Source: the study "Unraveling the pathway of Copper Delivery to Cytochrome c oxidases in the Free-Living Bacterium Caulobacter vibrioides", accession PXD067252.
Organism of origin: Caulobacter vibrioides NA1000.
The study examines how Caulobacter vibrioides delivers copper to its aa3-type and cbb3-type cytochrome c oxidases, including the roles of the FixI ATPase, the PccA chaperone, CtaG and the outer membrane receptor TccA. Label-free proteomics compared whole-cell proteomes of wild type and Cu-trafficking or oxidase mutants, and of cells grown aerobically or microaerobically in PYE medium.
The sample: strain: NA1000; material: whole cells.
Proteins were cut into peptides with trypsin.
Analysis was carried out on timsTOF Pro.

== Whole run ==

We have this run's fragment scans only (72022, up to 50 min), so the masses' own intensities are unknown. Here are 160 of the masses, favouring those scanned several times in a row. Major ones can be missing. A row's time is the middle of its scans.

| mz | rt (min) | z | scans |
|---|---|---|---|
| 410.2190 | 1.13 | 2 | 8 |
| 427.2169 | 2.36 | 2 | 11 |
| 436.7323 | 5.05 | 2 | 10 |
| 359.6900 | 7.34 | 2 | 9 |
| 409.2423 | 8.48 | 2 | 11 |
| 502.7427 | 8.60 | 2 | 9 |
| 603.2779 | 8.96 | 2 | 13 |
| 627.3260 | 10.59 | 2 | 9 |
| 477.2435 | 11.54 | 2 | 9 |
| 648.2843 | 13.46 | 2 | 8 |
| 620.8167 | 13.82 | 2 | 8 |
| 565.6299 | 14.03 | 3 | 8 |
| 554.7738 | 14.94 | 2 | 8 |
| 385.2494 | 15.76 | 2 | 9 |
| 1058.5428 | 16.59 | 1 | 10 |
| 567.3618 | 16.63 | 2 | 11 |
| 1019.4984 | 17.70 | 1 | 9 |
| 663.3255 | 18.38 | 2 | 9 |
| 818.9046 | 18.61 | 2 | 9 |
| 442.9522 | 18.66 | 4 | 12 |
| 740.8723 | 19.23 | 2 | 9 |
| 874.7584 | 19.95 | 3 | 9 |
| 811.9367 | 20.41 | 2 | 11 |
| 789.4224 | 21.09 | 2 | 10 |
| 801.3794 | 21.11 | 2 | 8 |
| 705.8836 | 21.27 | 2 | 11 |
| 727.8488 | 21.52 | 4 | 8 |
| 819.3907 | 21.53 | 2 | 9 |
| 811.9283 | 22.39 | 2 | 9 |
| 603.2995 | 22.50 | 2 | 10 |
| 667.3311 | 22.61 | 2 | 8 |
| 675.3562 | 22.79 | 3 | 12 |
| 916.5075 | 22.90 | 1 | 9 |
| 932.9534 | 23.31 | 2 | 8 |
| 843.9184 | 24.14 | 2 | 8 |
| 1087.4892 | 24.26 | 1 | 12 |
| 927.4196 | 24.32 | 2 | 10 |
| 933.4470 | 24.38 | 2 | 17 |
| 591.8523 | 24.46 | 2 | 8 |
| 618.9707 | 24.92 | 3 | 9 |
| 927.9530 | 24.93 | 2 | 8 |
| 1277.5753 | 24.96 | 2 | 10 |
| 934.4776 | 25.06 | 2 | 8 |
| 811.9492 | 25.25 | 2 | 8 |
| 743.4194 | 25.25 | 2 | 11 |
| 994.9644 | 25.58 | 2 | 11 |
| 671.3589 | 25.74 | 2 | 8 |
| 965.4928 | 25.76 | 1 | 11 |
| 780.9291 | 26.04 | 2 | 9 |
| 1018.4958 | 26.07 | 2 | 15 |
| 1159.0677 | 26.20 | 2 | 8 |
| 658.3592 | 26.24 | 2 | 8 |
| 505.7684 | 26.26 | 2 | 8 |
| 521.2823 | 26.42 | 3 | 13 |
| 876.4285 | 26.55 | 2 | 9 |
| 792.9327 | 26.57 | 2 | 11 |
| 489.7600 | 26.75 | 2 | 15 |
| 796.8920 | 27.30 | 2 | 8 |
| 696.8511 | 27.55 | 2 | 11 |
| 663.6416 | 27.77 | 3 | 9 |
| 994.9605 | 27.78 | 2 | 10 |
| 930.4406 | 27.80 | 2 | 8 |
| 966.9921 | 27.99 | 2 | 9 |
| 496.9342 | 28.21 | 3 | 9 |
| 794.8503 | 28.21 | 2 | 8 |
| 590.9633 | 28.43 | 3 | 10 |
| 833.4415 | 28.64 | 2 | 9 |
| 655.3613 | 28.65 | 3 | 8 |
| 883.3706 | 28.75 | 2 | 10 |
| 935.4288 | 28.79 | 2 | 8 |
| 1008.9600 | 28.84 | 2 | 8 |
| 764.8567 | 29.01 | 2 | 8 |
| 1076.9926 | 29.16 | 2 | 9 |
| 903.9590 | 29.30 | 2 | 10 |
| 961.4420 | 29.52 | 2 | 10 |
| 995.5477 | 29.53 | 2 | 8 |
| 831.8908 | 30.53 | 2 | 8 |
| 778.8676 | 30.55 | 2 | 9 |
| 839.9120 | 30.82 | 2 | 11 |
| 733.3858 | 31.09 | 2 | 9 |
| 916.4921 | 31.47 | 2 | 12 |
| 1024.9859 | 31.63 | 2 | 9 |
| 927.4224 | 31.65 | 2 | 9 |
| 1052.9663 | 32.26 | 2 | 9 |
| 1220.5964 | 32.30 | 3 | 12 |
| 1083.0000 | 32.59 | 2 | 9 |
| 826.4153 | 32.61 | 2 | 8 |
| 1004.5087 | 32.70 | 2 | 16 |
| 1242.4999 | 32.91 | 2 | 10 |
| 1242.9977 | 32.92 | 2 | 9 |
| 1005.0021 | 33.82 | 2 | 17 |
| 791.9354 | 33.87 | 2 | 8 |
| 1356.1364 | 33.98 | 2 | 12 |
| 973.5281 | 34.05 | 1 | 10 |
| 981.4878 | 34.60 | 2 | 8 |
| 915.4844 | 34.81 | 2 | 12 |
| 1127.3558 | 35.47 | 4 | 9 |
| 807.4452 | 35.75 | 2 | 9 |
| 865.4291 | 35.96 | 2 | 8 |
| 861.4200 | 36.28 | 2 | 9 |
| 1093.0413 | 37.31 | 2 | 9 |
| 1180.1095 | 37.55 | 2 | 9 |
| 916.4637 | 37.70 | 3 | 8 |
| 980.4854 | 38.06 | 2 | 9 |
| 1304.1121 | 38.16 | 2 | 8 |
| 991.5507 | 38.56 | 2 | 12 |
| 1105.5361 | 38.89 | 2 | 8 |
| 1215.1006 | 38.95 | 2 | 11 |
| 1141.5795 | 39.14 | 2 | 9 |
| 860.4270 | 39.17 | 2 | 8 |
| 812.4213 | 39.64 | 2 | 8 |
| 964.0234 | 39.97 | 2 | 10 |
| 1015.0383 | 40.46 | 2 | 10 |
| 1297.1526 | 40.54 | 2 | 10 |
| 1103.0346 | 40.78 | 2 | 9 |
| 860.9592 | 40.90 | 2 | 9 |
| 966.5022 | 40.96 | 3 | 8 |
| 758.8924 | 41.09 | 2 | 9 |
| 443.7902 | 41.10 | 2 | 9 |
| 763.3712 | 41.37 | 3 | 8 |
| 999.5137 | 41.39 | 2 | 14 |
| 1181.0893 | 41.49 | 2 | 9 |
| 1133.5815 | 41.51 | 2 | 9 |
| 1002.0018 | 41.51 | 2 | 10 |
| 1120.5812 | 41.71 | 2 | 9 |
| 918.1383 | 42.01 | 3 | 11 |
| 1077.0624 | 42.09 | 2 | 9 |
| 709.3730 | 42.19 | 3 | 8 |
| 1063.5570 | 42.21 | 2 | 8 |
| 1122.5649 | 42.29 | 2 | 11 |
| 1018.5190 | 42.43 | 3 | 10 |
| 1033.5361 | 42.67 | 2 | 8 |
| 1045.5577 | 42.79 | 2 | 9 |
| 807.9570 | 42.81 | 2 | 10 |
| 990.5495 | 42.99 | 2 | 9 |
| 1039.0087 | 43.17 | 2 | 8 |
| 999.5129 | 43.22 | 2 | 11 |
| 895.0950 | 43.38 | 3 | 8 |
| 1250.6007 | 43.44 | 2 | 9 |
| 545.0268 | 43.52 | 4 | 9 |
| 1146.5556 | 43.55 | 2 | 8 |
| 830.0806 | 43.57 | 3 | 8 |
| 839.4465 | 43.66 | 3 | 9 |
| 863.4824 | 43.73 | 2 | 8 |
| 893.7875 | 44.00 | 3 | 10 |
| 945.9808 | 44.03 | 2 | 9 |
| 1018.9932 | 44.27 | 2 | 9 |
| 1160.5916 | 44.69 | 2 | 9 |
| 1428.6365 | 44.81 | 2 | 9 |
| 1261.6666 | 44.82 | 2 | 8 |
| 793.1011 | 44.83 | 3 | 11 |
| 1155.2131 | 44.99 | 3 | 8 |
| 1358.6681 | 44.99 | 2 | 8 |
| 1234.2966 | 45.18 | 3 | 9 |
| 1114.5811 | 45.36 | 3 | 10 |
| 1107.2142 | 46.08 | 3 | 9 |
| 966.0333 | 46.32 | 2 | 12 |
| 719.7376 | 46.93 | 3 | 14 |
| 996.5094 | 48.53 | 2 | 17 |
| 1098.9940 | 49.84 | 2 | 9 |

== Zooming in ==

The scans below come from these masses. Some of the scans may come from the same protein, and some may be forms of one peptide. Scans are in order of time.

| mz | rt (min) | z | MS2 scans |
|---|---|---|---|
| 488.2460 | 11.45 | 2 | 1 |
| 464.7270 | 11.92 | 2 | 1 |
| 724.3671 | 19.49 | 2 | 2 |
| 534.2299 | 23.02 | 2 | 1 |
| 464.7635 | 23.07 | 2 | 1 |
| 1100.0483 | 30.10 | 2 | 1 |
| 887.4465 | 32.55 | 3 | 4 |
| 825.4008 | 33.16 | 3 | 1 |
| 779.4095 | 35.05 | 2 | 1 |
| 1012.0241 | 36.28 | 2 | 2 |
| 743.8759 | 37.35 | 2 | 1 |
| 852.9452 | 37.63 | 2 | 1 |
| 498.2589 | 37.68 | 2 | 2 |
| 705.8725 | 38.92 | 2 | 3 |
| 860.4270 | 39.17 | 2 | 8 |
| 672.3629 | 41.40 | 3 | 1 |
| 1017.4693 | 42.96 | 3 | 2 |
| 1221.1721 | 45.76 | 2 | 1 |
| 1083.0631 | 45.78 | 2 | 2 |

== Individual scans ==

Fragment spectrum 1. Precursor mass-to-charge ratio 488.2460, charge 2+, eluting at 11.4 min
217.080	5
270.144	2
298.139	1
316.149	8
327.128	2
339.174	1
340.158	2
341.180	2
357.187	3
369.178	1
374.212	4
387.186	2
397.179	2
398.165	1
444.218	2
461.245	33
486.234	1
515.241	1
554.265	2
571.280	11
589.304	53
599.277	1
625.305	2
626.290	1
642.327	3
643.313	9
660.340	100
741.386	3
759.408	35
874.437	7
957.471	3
Annotated peaks:
- 217.080: b2
- 298.139: b3-H2O
- 316.149: b3
- 357.187: y3-NH3
- 369.178: b4-H2O
- 374.212: y3
- 387.186: b4
- 444.218: y4-NH3
- 461.245: y4
- 515.241: b5
- 589.304: y5
- 642.327: y6-H2O
- 643.313: y6-NH3
- 660.340: y6
- 759.408: y7
- 874.437: y8
Sequence: TDVAQSQAR
How sure: almost certain
Alternatives: n/a
Protein: Type I secretion outer membrane protein rsaFb (rsaFb, A0A0H3C7S5)

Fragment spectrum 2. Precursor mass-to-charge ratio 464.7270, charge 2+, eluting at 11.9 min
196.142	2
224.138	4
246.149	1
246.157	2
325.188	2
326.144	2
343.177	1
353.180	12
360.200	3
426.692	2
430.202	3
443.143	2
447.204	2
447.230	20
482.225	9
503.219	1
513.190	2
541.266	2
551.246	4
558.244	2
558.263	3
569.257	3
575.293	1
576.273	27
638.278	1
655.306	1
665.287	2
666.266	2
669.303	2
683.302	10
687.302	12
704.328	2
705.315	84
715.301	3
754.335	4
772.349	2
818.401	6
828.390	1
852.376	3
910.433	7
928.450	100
Annotated peaks: nothing assigned
Sequence: no confident match

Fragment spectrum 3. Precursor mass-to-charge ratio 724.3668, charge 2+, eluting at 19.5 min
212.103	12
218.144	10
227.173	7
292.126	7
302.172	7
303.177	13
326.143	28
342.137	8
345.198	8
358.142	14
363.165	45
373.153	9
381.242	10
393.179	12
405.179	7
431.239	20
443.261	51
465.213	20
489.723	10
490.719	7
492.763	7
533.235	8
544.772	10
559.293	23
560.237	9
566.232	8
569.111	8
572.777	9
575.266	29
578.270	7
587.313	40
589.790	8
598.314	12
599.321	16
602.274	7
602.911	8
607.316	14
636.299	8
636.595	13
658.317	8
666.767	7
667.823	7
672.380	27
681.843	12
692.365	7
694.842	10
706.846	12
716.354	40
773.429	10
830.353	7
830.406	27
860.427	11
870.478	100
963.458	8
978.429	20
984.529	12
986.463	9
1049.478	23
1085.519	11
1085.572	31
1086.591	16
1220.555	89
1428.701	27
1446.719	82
Annotated peaks:
- 303.177: y2
- 363.165: b3
- 393.179: int. YQT
- 431.239: y3
- 492.763: y8++
- 559.293: y4
- 560.237: b5-H2O
- 598.314: y10-H2O++
- 607.316: y10++
- 672.380: y5
- 773.429: y6
- 870.478: y7
- 984.529: y8
- 1085.572: y9
Sequence: AYQTNPTLQQQR
How sure: almost certain
Alternatives: n/a
Protein: Type I secretion outer membrane protein rsaFb (rsaFb, A0A0H3C7S5)

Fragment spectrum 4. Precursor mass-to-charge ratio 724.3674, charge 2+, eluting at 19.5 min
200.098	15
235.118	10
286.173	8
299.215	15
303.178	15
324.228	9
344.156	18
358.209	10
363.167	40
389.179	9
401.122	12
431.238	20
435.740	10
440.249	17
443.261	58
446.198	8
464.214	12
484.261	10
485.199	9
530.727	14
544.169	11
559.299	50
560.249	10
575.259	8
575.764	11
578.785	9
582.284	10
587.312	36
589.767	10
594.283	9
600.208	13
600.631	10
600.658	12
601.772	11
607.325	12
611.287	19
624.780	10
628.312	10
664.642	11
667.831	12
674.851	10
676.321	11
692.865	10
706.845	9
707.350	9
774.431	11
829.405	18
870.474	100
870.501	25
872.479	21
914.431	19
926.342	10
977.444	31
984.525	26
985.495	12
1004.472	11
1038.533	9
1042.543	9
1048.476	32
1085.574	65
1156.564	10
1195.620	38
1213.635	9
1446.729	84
Same precursor as scan 3 and at about the same time. Shared peaks include that scan's b3, y2, y3, y4, y7, y8, y9 and y10++.
Annotated peaks:
- 303.178: y2
- 344.156: int. QTN
- 363.167: b3
- 431.238: y3
- 435.740: y7++
- 440.249: int. PTLQ
- 446.198: b4-H2O
- 464.214: b4
- 559.299: y4
- 560.249: b5-H2O
- 607.325: y10++
- 870.474: y7
- 984.525: y8
- 1085.574: y9
- 1195.620: y10-H2O
- 1213.635: y10
Sequence: AYQTNPTLQQQR
How sure: almost certain
Alternatives: n/a
Protein: Type I secretion outer membrane protein rsaFb (rsaFb, A0A0H3C7S5)

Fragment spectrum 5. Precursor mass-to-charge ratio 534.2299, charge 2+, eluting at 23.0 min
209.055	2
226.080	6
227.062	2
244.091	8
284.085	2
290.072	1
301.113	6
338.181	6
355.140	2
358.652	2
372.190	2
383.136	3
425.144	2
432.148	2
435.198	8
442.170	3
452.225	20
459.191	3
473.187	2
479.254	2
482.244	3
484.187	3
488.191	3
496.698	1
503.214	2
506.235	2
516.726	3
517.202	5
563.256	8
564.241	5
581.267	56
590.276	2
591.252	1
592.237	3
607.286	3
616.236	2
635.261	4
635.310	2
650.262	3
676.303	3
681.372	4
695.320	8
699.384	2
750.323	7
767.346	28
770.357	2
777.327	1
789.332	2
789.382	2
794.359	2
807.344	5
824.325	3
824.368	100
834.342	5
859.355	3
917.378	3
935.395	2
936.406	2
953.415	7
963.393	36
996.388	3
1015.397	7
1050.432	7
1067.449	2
Annotated peaks:
- 226.080: b2-H2O
- 244.091: b2
- 284.085: b3-NH3
- 301.113: b3
- 338.181: y2
- 435.198: y3-NH3
- 452.225: y3
- 563.256: y4-H2O
- 564.241: y4-NH3
- 581.267: y4
- 616.236: b5
- 750.323: y5-NH3
- 767.346: y5
- 807.344: y6-NH3
- 824.368: y6
- 935.395: y7-H2O
- 936.406: y7-H2O isotope
- 953.415: y7
- 1067.449: prec
Sequence: NEGWENYR
How sure: almost certain
Alternatives: n/a
Protein: NAD(P)H:FMN oxidoreductase family protein (CCNA_01516, A0A0H3C7J6)

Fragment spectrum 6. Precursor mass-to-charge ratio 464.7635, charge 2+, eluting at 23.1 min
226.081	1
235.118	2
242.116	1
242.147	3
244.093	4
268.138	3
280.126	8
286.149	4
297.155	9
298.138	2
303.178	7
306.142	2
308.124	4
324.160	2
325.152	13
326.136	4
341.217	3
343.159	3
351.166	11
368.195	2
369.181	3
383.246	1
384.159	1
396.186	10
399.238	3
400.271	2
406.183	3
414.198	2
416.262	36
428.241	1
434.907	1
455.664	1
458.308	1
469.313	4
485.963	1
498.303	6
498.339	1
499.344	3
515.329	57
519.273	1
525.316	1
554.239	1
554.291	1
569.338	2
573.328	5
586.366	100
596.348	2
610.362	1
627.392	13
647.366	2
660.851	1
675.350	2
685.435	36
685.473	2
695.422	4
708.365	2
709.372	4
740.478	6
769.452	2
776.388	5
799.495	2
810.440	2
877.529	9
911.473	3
Annotated peaks:
- 226.081: b2-H2O
- 244.093: b2
- 286.149: y2-NH3
- 303.178: y2
- 325.152: b3-H2O
- 326.136: b3-NH3
- 341.217: int. VLQ
- 343.159: b3
- 396.186: b4-H2O
- 399.238: y3-NH3
- 414.198: b4
- 416.262: y3
- 498.303: y4-NH3
- 515.329: y4
- 569.338: y5-NH3
- 586.366: y5
- 685.435: y6
Sequence: ENVAVLQR
How sure: almost certain
Alternatives: n/a
Protein: Type I secretion outer membrane protein rsaFb (rsaFb, A0A0H3C7S5)

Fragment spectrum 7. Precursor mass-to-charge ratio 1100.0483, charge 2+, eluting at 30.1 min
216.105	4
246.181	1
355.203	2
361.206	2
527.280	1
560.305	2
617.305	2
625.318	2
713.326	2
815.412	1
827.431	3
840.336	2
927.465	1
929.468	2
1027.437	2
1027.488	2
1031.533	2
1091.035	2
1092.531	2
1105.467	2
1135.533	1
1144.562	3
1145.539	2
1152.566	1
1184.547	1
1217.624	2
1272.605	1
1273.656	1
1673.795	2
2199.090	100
Annotated peaks:
- 246.181: y2
- 355.203: b4
- 361.206: y3
- 527.280: b6
- 560.305: y6
- 815.412: y9
- 927.465: b10
- 929.468: y10
- 1091.035: prec-H2O++
- 1144.562: y12
- 1152.566: b13-NH3
- 1272.605: y14
- 2199.090: prec
Sequence: PTVGATADITGANTNPASAGADVK
How sure: highly likely
Alternatives: n/a
Protein: Type I secretion outer membrane protein rsaFb (rsaFb, A0A0H3C7S5)

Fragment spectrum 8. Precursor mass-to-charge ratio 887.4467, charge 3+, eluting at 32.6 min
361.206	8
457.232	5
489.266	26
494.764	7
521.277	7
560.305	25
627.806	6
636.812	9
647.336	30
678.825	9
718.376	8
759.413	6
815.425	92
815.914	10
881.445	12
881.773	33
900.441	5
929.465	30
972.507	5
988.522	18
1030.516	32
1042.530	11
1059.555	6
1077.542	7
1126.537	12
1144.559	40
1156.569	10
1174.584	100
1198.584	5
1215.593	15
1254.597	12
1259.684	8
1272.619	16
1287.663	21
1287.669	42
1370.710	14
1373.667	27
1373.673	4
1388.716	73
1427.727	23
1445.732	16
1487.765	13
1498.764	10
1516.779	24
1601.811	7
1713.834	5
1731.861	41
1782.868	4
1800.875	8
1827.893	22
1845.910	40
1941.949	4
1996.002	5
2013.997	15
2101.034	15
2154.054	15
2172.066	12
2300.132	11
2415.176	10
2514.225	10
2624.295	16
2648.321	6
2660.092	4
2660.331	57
Against scan 7, this peptide measures about 461.24 Da heavier. The peaks in common include that scan's y3, y6, y9, y10, y12 and y14. Moved by the same mass: that scan's b6 to 988.522 (b10 here), b10 to 1388.716 (b14 here).
Annotated peaks:
- 361.206: y3
- 489.266: y5
- 494.764: b10++
- 521.277: b11-H2O++
- 560.305: y6
- 627.806: y14-H2O++
- 636.812: y14++
- 647.336: y7
- 678.825: y15-NH3++
- 718.376: y8
- 759.413: b7
- 815.425: y9
- 815.914: b17++
- 881.445: prec-H2O+++
- 881.773: prec-NH3+++
- 929.465: y10
- 988.522: b10
- 1030.516: y11
- 1042.530: b11-NH3
- 1059.555: b11
- 1077.542: b23-H2O++
- 1126.537: y12-H2O
- 1144.559: y12
- 1156.569: b12-H2O
- 1174.584: b12
- 1215.593: y13
- 1254.597: y14-H2O
- 1272.619: y14
- 1287.669: b13
- 1370.710: b14-H2O
- 1373.667: y15
- 1388.716: b14
- 1427.727: b15-H2O
- 1445.732: b15
- 1498.764: b16-H2O
- 1516.779: b16
- 1731.861: b18
- 1827.893: b19-H2O
- 1845.910: b19
- 1996.002: b21-H2O
- 2013.997: b21
- 2101.034: b22
- 2154.054: b23-H2O
- 2172.066: b23
- 2300.132: b25
- 2415.176: b26
- 2514.225: b27
- 2660.331: prec
Sequence: TGFRPTVGATADITGANTNPASAGADVK
How sure: almost certain
Alternatives: n/a
Protein: Type I secretion outer membrane protein rsaFb (rsaFb, A0A0H3C7S5)

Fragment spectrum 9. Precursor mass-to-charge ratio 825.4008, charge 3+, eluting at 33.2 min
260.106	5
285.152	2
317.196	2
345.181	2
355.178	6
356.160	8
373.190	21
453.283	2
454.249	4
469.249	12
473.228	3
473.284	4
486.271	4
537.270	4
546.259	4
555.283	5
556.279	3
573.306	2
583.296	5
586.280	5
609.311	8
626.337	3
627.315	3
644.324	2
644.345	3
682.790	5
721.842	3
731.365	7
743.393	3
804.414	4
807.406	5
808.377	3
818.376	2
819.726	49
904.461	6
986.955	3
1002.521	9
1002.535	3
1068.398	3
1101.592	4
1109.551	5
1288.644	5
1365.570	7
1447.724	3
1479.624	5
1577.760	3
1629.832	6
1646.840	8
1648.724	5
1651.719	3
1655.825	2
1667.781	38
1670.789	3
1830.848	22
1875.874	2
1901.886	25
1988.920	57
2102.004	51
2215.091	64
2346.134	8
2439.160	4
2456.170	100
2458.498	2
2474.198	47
Annotated peaks:
- 260.106: b2
- 317.196: y3
- 355.178: b3-H2O
- 356.160: b3-NH3
- 373.190: b3
- 454.249: y4
- 469.249: b4-NH3
- 473.228: y8++
- 486.271: b4
- 556.279: b5-NH3
- 573.306: b5
- 583.296: y5
- 586.280: y10++
- 626.337: b6-H2O
- 627.315: b6-NH3
- 644.345: b6
- 721.842: y12++
- 807.406: b7
- 819.726: prec-NH3+++
- 904.461: b8
- 1667.781: y14
- 1830.848: y15
- 1901.886: y16
- 1988.920: y17
- 2102.004: y18
- 2215.091: y19
- 2346.134: y20
- 2474.198: prec
Sequence: QMLLSAYPQRDPETNFEHAAR
How sure: almost certain
Alternatives: n/a
Protein: NAD(P)H:FMN oxidoreductase family protein (CCNA_01516, A0A0H3C7J6)

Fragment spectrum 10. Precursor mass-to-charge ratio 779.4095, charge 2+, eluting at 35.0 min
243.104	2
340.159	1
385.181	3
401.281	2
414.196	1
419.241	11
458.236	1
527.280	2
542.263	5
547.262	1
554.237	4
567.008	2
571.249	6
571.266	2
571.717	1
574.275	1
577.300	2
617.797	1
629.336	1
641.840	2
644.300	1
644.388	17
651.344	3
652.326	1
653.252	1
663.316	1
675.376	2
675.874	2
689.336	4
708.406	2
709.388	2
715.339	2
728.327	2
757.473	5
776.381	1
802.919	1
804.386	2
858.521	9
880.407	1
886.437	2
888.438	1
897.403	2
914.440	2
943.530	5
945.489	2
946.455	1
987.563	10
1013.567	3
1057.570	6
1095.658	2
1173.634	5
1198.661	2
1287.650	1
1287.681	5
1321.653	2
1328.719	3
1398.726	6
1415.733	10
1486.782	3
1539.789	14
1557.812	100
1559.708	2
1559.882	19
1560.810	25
Annotated peaks:
- 385.181: b4
- 419.241: y3
- 554.237: b5-NH3
- 571.266: b5
- 644.388: y5
- 757.473: y6
- 858.521: y7
- 886.437: a8
- 897.403: b8-NH3
- 914.440: b8
- 987.563: y8
- 1173.634: y9
- 1287.681: y10
- 1398.726: y11-NH3
- 1415.733: y11
- 1486.782: y12
- 1557.812: prec
Sequence: AAQNWETLPKPFR
How sure: almost certain
Alternatives: n/a
Protein: Histidine--tRNA ligase (hisS, Q9A2P3)

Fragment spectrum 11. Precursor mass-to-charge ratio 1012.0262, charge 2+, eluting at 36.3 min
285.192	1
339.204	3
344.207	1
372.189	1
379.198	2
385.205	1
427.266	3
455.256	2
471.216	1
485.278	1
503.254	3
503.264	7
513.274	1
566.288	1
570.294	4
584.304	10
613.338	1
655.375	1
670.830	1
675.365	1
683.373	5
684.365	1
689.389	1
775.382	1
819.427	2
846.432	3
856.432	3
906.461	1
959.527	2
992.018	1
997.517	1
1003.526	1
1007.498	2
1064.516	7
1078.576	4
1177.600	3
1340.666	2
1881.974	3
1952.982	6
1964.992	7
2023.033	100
Annotated peaks:
- 385.205: int. IAAE
- 427.266: a6
- 455.256: b6
- 503.264: y4
- 566.288: b7-H2O
- 584.304: b7
- 655.375: a8
- 670.830: y12++
- 683.373: b8
- 819.427: y7
- 846.432: b9
- 906.461: y8
- 959.527: b10
- 1003.526: prec-NH3++
- 1007.498: y9
- 1064.516: y10
- 1177.600: y11
- 1340.666: y12
- 2023.033: prec
Sequence: AAGIAAEVYLGTSGMKPQMK
How sure: highly likely
Alternatives: n/a
Protein: Histidine--tRNA ligase (hisS, Q9A2P3)

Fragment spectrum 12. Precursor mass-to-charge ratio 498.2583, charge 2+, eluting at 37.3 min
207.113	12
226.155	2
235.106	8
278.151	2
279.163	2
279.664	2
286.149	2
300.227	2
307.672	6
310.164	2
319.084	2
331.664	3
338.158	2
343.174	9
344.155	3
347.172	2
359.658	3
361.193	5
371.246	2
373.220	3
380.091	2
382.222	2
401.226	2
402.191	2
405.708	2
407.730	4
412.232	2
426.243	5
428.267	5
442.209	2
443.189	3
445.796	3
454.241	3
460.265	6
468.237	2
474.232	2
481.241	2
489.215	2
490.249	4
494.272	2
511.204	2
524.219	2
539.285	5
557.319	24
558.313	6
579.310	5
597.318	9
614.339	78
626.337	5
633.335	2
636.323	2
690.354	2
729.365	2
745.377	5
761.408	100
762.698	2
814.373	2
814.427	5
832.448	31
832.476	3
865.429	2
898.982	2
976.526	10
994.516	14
Annotated peaks:
- 207.113: a2
- 235.106: b2
- 279.163: y4++
- 307.672: y5++
- 361.193: y2
- 460.265: y3
- 557.319: y4
- 597.318: y5-NH3
- 614.339: y5
- 761.408: y6
- 832.448: y7
Sequence: YAFGPVWR
How sure: almost certain
Alternatives: n/a
Protein: Histidine--tRNA ligase (hisS, Q9A2P3)

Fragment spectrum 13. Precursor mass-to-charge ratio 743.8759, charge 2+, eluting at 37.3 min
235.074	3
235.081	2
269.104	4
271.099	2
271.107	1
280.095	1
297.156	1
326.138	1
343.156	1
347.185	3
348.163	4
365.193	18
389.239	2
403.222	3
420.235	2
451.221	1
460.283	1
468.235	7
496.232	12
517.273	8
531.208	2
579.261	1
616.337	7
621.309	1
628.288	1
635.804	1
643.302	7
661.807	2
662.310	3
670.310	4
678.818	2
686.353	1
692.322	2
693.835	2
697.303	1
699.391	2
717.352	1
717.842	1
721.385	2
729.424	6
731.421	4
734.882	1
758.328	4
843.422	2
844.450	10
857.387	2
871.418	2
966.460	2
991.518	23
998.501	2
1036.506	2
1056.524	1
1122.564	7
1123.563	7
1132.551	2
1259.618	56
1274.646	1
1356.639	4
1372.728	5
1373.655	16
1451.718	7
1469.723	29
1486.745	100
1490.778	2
Annotated peaks:
- 269.104: int. HM
- 347.185: b3-H2O
- 348.163: b3-NH3
- 365.193: b3
- 403.222: y3
- 468.235: a4
- 496.232: b4
- 517.273: y4
- 616.337: y5
- 621.309: y10-H2O++
- 643.302: b5
- 678.818: y11-NH3++
- 729.424: y6
- 758.328: b6
- 843.422: a7
- 844.450: y7
- 871.418: b7
- 991.518: y8
- 1122.564: y9
- 1123.563: y9 isotope
- 1259.618: y10
- 1356.639: y11-NH3
- 1373.655: y11
- 1486.745: prec
Sequence: INHMFDLVNEVR
How sure: almost certain
Alternatives: n/a
Protein: NAD(P)H:FMN oxidoreductase family protein (CCNA_01516, A0A0H3C7J6)

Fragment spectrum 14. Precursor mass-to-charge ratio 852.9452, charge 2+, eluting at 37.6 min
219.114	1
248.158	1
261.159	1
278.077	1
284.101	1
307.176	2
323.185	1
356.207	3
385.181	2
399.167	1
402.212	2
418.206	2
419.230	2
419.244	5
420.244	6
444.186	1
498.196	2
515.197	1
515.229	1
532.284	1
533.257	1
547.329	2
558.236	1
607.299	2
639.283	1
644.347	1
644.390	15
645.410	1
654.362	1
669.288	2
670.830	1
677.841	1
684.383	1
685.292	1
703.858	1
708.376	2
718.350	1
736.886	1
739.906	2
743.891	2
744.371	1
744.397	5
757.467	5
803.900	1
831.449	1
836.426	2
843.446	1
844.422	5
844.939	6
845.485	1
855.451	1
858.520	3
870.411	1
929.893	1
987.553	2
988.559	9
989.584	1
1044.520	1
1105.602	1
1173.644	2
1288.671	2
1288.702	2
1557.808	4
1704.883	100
Compared with scan 10, this peptide measures about 147.07 Da heavier. Shared peaks include scan 10's y3, y5, y6, y7, y8 and y9.
Annotated peaks:
- 219.114: b2
- 385.181: int. AAQN
- 402.212: y3-NH3
- 418.206: b4
- 419.244: y3
- 515.229: b5-NH3
- 547.329: y4
- 644.347: y10++
- 644.390: y5
- 708.376: y11++
- 743.891: y12++
- 757.467: y6
- 844.422: prec-NH3++
- 858.520: y7
- 987.553: y8
- 1173.644: y9
- 1557.808: y13
- 1704.883: prec
Sequence: FAAQNWETLPKPFR
How sure: almost certain
Alternatives: n/a
Protein: Histidine--tRNA ligase (hisS, Q9A2P3)

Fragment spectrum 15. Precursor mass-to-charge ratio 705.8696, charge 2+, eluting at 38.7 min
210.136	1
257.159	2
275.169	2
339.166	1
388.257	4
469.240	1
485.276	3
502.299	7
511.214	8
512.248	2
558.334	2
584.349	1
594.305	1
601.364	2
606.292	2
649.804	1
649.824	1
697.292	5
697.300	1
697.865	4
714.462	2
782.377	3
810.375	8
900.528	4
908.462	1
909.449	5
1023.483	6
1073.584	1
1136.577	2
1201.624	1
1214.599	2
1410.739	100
Annotated peaks:
- 257.159: y2-H2O
- 275.169: y2
- 339.166: b3
- 388.257: y3
- 485.276: y4-NH3
- 502.299: y4
- 511.214: b5
- 584.349: y5-NH3
- 601.364: y5
- 697.292: b6
- 714.462: y6
- 782.377: a7
- 810.375: b7
- 900.528: y7
- 909.449: b8
- 1023.483: b9
- 1136.577: b10
- 1410.739: prec
Sequence: QVE[-18.0106]GDWLVNLQK
How sure: about even
Alternatives: QVEGD[-18.0106]WLVNLQK [less likely]
Localization is not certain.
Protein: NAD(P)H:FMN oxidoreductase family protein (CCNA_01516, A0A0H3C7J6), if the peptide is right

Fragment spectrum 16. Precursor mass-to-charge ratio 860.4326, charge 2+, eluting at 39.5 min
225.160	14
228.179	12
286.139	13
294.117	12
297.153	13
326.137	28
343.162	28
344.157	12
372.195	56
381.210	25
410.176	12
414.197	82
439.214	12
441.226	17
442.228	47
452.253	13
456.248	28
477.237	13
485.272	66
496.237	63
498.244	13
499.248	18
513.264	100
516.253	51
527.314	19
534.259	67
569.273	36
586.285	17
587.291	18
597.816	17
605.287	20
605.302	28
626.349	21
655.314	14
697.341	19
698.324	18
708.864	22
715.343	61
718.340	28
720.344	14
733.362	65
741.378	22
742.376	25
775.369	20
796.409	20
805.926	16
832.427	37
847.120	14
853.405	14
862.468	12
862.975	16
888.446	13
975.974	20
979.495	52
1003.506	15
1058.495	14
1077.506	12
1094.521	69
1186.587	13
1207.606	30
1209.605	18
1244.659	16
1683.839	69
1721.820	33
Annotated peaks:
- 286.139: b3
- 343.162: int. VDQ
- 344.157: int. QAGS
- 372.195: y4-H2O
- 414.197: b4
- 442.228: int. VDQV
- 456.248: int. DQVL
- 477.237: y5
- 485.272: a5
- 496.237: b5-NH3
- 513.264: b5
- 516.253: y6-H2O
- 534.259: y6
- 587.291: y7-H2O
- 605.302: y7
- 626.349: b6
- 708.864: y14-H2O++
- 715.343: y8-H2O
- 733.362: y8
- 741.378: b7
- 832.427: y9
- 888.446: b8
- 979.495: y10
- 1077.506: y11-NH3
- 1094.521: y11
- 1207.606: y12
Sequence: AVDQVLDFVQAGSTGGR
How sure: almost certain
Alternatives: n/a
Protein: Histidine--tRNA ligase (hisS, Q9A2P3)

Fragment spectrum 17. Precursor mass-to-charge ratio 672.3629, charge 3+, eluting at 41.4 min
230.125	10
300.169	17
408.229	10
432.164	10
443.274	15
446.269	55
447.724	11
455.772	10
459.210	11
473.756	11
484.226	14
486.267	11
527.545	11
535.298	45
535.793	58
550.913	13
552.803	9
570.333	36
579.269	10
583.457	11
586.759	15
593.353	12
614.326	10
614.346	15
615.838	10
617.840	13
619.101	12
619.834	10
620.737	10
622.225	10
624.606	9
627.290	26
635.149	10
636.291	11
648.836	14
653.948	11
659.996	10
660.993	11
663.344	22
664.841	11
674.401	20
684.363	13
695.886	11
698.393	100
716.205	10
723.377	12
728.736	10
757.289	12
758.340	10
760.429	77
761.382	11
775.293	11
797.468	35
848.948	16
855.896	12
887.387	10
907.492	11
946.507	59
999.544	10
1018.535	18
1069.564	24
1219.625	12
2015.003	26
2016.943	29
Annotated peaks:
- 446.269: y4
- 473.756: y8++
- 570.333: b5
- 698.393: b6
- 723.377: y13++
- 760.429: y7
- 797.468: b7
- 946.507: y8
- 999.544: y9-H2O
- 1069.564: b10
Sequence: RTAIQQVSNAWSNLLASR
How sure: highly likely
Alternatives: n/a
Protein: Type I secretion outer membrane protein rsaFb (rsaFb, A0A0H3C7S5)

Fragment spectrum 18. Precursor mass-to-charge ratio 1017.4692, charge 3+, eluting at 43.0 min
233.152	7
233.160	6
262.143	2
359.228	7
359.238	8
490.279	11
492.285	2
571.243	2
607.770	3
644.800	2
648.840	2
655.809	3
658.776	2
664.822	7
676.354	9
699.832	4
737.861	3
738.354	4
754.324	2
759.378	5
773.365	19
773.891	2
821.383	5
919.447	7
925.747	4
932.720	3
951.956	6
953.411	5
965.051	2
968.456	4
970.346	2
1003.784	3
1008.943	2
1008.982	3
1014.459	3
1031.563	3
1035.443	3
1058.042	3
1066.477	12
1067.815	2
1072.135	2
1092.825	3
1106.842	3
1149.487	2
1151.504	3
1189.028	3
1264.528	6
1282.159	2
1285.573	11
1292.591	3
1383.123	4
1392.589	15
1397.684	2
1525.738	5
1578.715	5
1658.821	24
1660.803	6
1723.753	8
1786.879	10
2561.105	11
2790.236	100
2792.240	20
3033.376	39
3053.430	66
Annotated peaks:
- 233.160: a2
- 359.238: y3
- 490.279: y4
- 571.243: int. PDSDR
- 655.809: b12-NH3++
- 676.354: y5
- 737.861: b13++
- 773.365: b14++
- 821.383: b15-NH3++
- 919.447: y7
- 1008.982: b18++
- 1066.477: b19++
- 1149.487: y9
- 1264.528: y10
- 1392.589: y11
- 1658.821: b15
- 1723.753: y14
- 1786.879: b16
- 2561.105: b22
- 2790.236: y24
Sequence: FLPDSDRPNEGVFALQDDDDQWMALR
How sure: highly likely
Alternatives: n/a
Protein: Histidine--tRNA ligase (hisS, Q9A2P3)

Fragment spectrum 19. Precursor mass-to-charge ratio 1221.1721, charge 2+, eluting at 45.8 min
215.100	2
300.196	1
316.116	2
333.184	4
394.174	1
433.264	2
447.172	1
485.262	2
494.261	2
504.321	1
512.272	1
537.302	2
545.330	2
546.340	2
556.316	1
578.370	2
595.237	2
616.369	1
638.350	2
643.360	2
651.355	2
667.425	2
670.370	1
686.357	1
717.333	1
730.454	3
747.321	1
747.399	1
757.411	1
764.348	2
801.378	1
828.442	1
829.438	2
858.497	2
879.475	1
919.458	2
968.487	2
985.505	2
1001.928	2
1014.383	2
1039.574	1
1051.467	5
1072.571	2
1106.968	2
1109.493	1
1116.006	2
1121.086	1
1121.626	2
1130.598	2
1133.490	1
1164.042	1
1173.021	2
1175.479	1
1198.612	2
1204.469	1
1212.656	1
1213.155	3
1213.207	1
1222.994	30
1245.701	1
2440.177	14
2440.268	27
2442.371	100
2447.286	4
Annotated peaks:
- 333.184: y3
- 512.272: b5-H2O
- 545.330: y5
- 616.369: y6
- 643.360: b6
- 757.411: b7
- 828.442: b8
- 858.497: y8
- 1130.598: y11
- 1198.612: b11
- 1212.656: prec-NH3++
- 1213.155: prec-NH3++ isotope
Sequence: TTLDVLNAQLELSNAELALVSAR
How sure: highly likely
Alternatives: n/a
Protein: Type I secretion outer membrane protein rsaFb (rsaFb, A0A0H3C7S5)

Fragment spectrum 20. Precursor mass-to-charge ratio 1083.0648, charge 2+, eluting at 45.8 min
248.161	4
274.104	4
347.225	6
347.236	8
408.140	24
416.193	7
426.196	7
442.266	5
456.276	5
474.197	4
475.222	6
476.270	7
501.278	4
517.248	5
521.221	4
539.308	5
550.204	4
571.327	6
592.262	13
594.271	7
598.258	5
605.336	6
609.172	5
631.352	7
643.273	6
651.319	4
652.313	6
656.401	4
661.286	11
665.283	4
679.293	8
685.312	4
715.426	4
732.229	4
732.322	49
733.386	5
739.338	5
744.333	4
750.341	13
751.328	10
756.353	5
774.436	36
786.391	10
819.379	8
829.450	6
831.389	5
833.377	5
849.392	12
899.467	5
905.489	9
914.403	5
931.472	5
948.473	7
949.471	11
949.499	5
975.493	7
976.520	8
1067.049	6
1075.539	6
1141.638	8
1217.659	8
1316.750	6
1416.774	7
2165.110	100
Annotated peaks:
- 248.161: y2
- 347.225: y3
- 408.140: b3
- 476.270: y4
- 521.221: b4
- 592.262: b5
- 661.286: b6-H2O
- 679.293: b6
- 732.322: b7-H2O
- 750.341: b7
- 774.436: y7
- 831.389: b8-H2O
- 849.392: b8
- 905.489: y8
- 948.473: b9
- 976.520: y9
- 1217.659: y11
- 1316.750: y12
- 2165.110: prec
Sequence: DEYLASAVVLQAMGQLEVTK
How sure: almost certain
Alternatives: n/a
Protein: Type I secretion outer membrane protein rsaFb (rsaFb, A0A0H3C7S5)

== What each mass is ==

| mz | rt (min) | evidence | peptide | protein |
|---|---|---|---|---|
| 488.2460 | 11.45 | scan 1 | TDVAQSQAR | rsaFb |
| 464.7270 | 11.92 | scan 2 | unknown | - |
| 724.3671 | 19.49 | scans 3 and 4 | AYQTNPTLQQQR | rsaFb |
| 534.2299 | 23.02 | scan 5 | NEGWENYR | NAD(P)H:FMN oxidoreductase family protein (A0A0H3C7J6) |
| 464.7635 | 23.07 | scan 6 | ENVAVLQR | rsaFb |
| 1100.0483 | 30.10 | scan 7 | PTVGATADITGANTNPASAGADVK | rsaFb |
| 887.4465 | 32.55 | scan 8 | TGFRPTVGATADITGANTNPASAGADVK | rsaFb |
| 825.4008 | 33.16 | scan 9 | QMLLSAYPQRDPETNFEHAAR | NAD(P)H:FMN oxidoreductase family protein (A0A0H3C7J6) |
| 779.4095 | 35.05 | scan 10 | AAQNWETLPKPFR | hisS |
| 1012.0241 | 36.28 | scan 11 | AAGIAAEVYLGTSGMKPQMK | hisS |
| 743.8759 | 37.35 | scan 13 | INHMFDLVNEVR | NAD(P)H:FMN oxidoreductase family protein (A0A0H3C7J6) |
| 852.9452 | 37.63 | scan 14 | FAAQNWETLPKPFR | hisS |
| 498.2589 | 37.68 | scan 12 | YAFGPVWR | hisS |
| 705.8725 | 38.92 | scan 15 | QVE[-18.0106]GDWLVNLQK (only a guess) | NAD(P)H:FMN oxidoreductase family protein (A0A0H3C7J6), if the peptide is right |
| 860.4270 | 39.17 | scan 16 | AVDQVLDFVQAGSTGGR | hisS |
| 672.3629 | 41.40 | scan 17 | RTAIQQVSNAWSNLLASR | rsaFb |
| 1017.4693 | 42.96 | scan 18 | FLPDSDRPNEGVFALQDDDDQWMALR | hisS |
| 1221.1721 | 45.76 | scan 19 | TTLDVLNAQLELSNAELALVSAR | rsaFb |
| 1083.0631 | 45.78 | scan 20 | DEYLASAVVLQAMGQLEVTK | rsaFb |

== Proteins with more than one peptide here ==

- Scans 1, 3, 4, 6, 7, 8, 17, 19 and 20: 8 peptides of Type I secretion outer membrane protein rsaFb (rsaFb, A0A0H3C7S5). These scans cover residues 40-51, 66-93, 161-168, 185-193, 345-362, 392-414 and 416-435 of its 483 residues.
- Scans 5, 9 and 13: 3 peptides of NAD(P)H:FMN oxidoreductase family protein (CCNA_01516, A0A0H3C7J6). These scans cover residues 89-100 and 104-132 of its 210 residues. Scan 15 may belong here too.
- Scans 10, 11, 12, 14, 16 and 18: 6 peptides of Histidine--tRNA ligase (hisS, Q9A2P3). These scans cover residues 66-91, 101-114, 116-123, 240-256 and 407-426 of its 495 residues.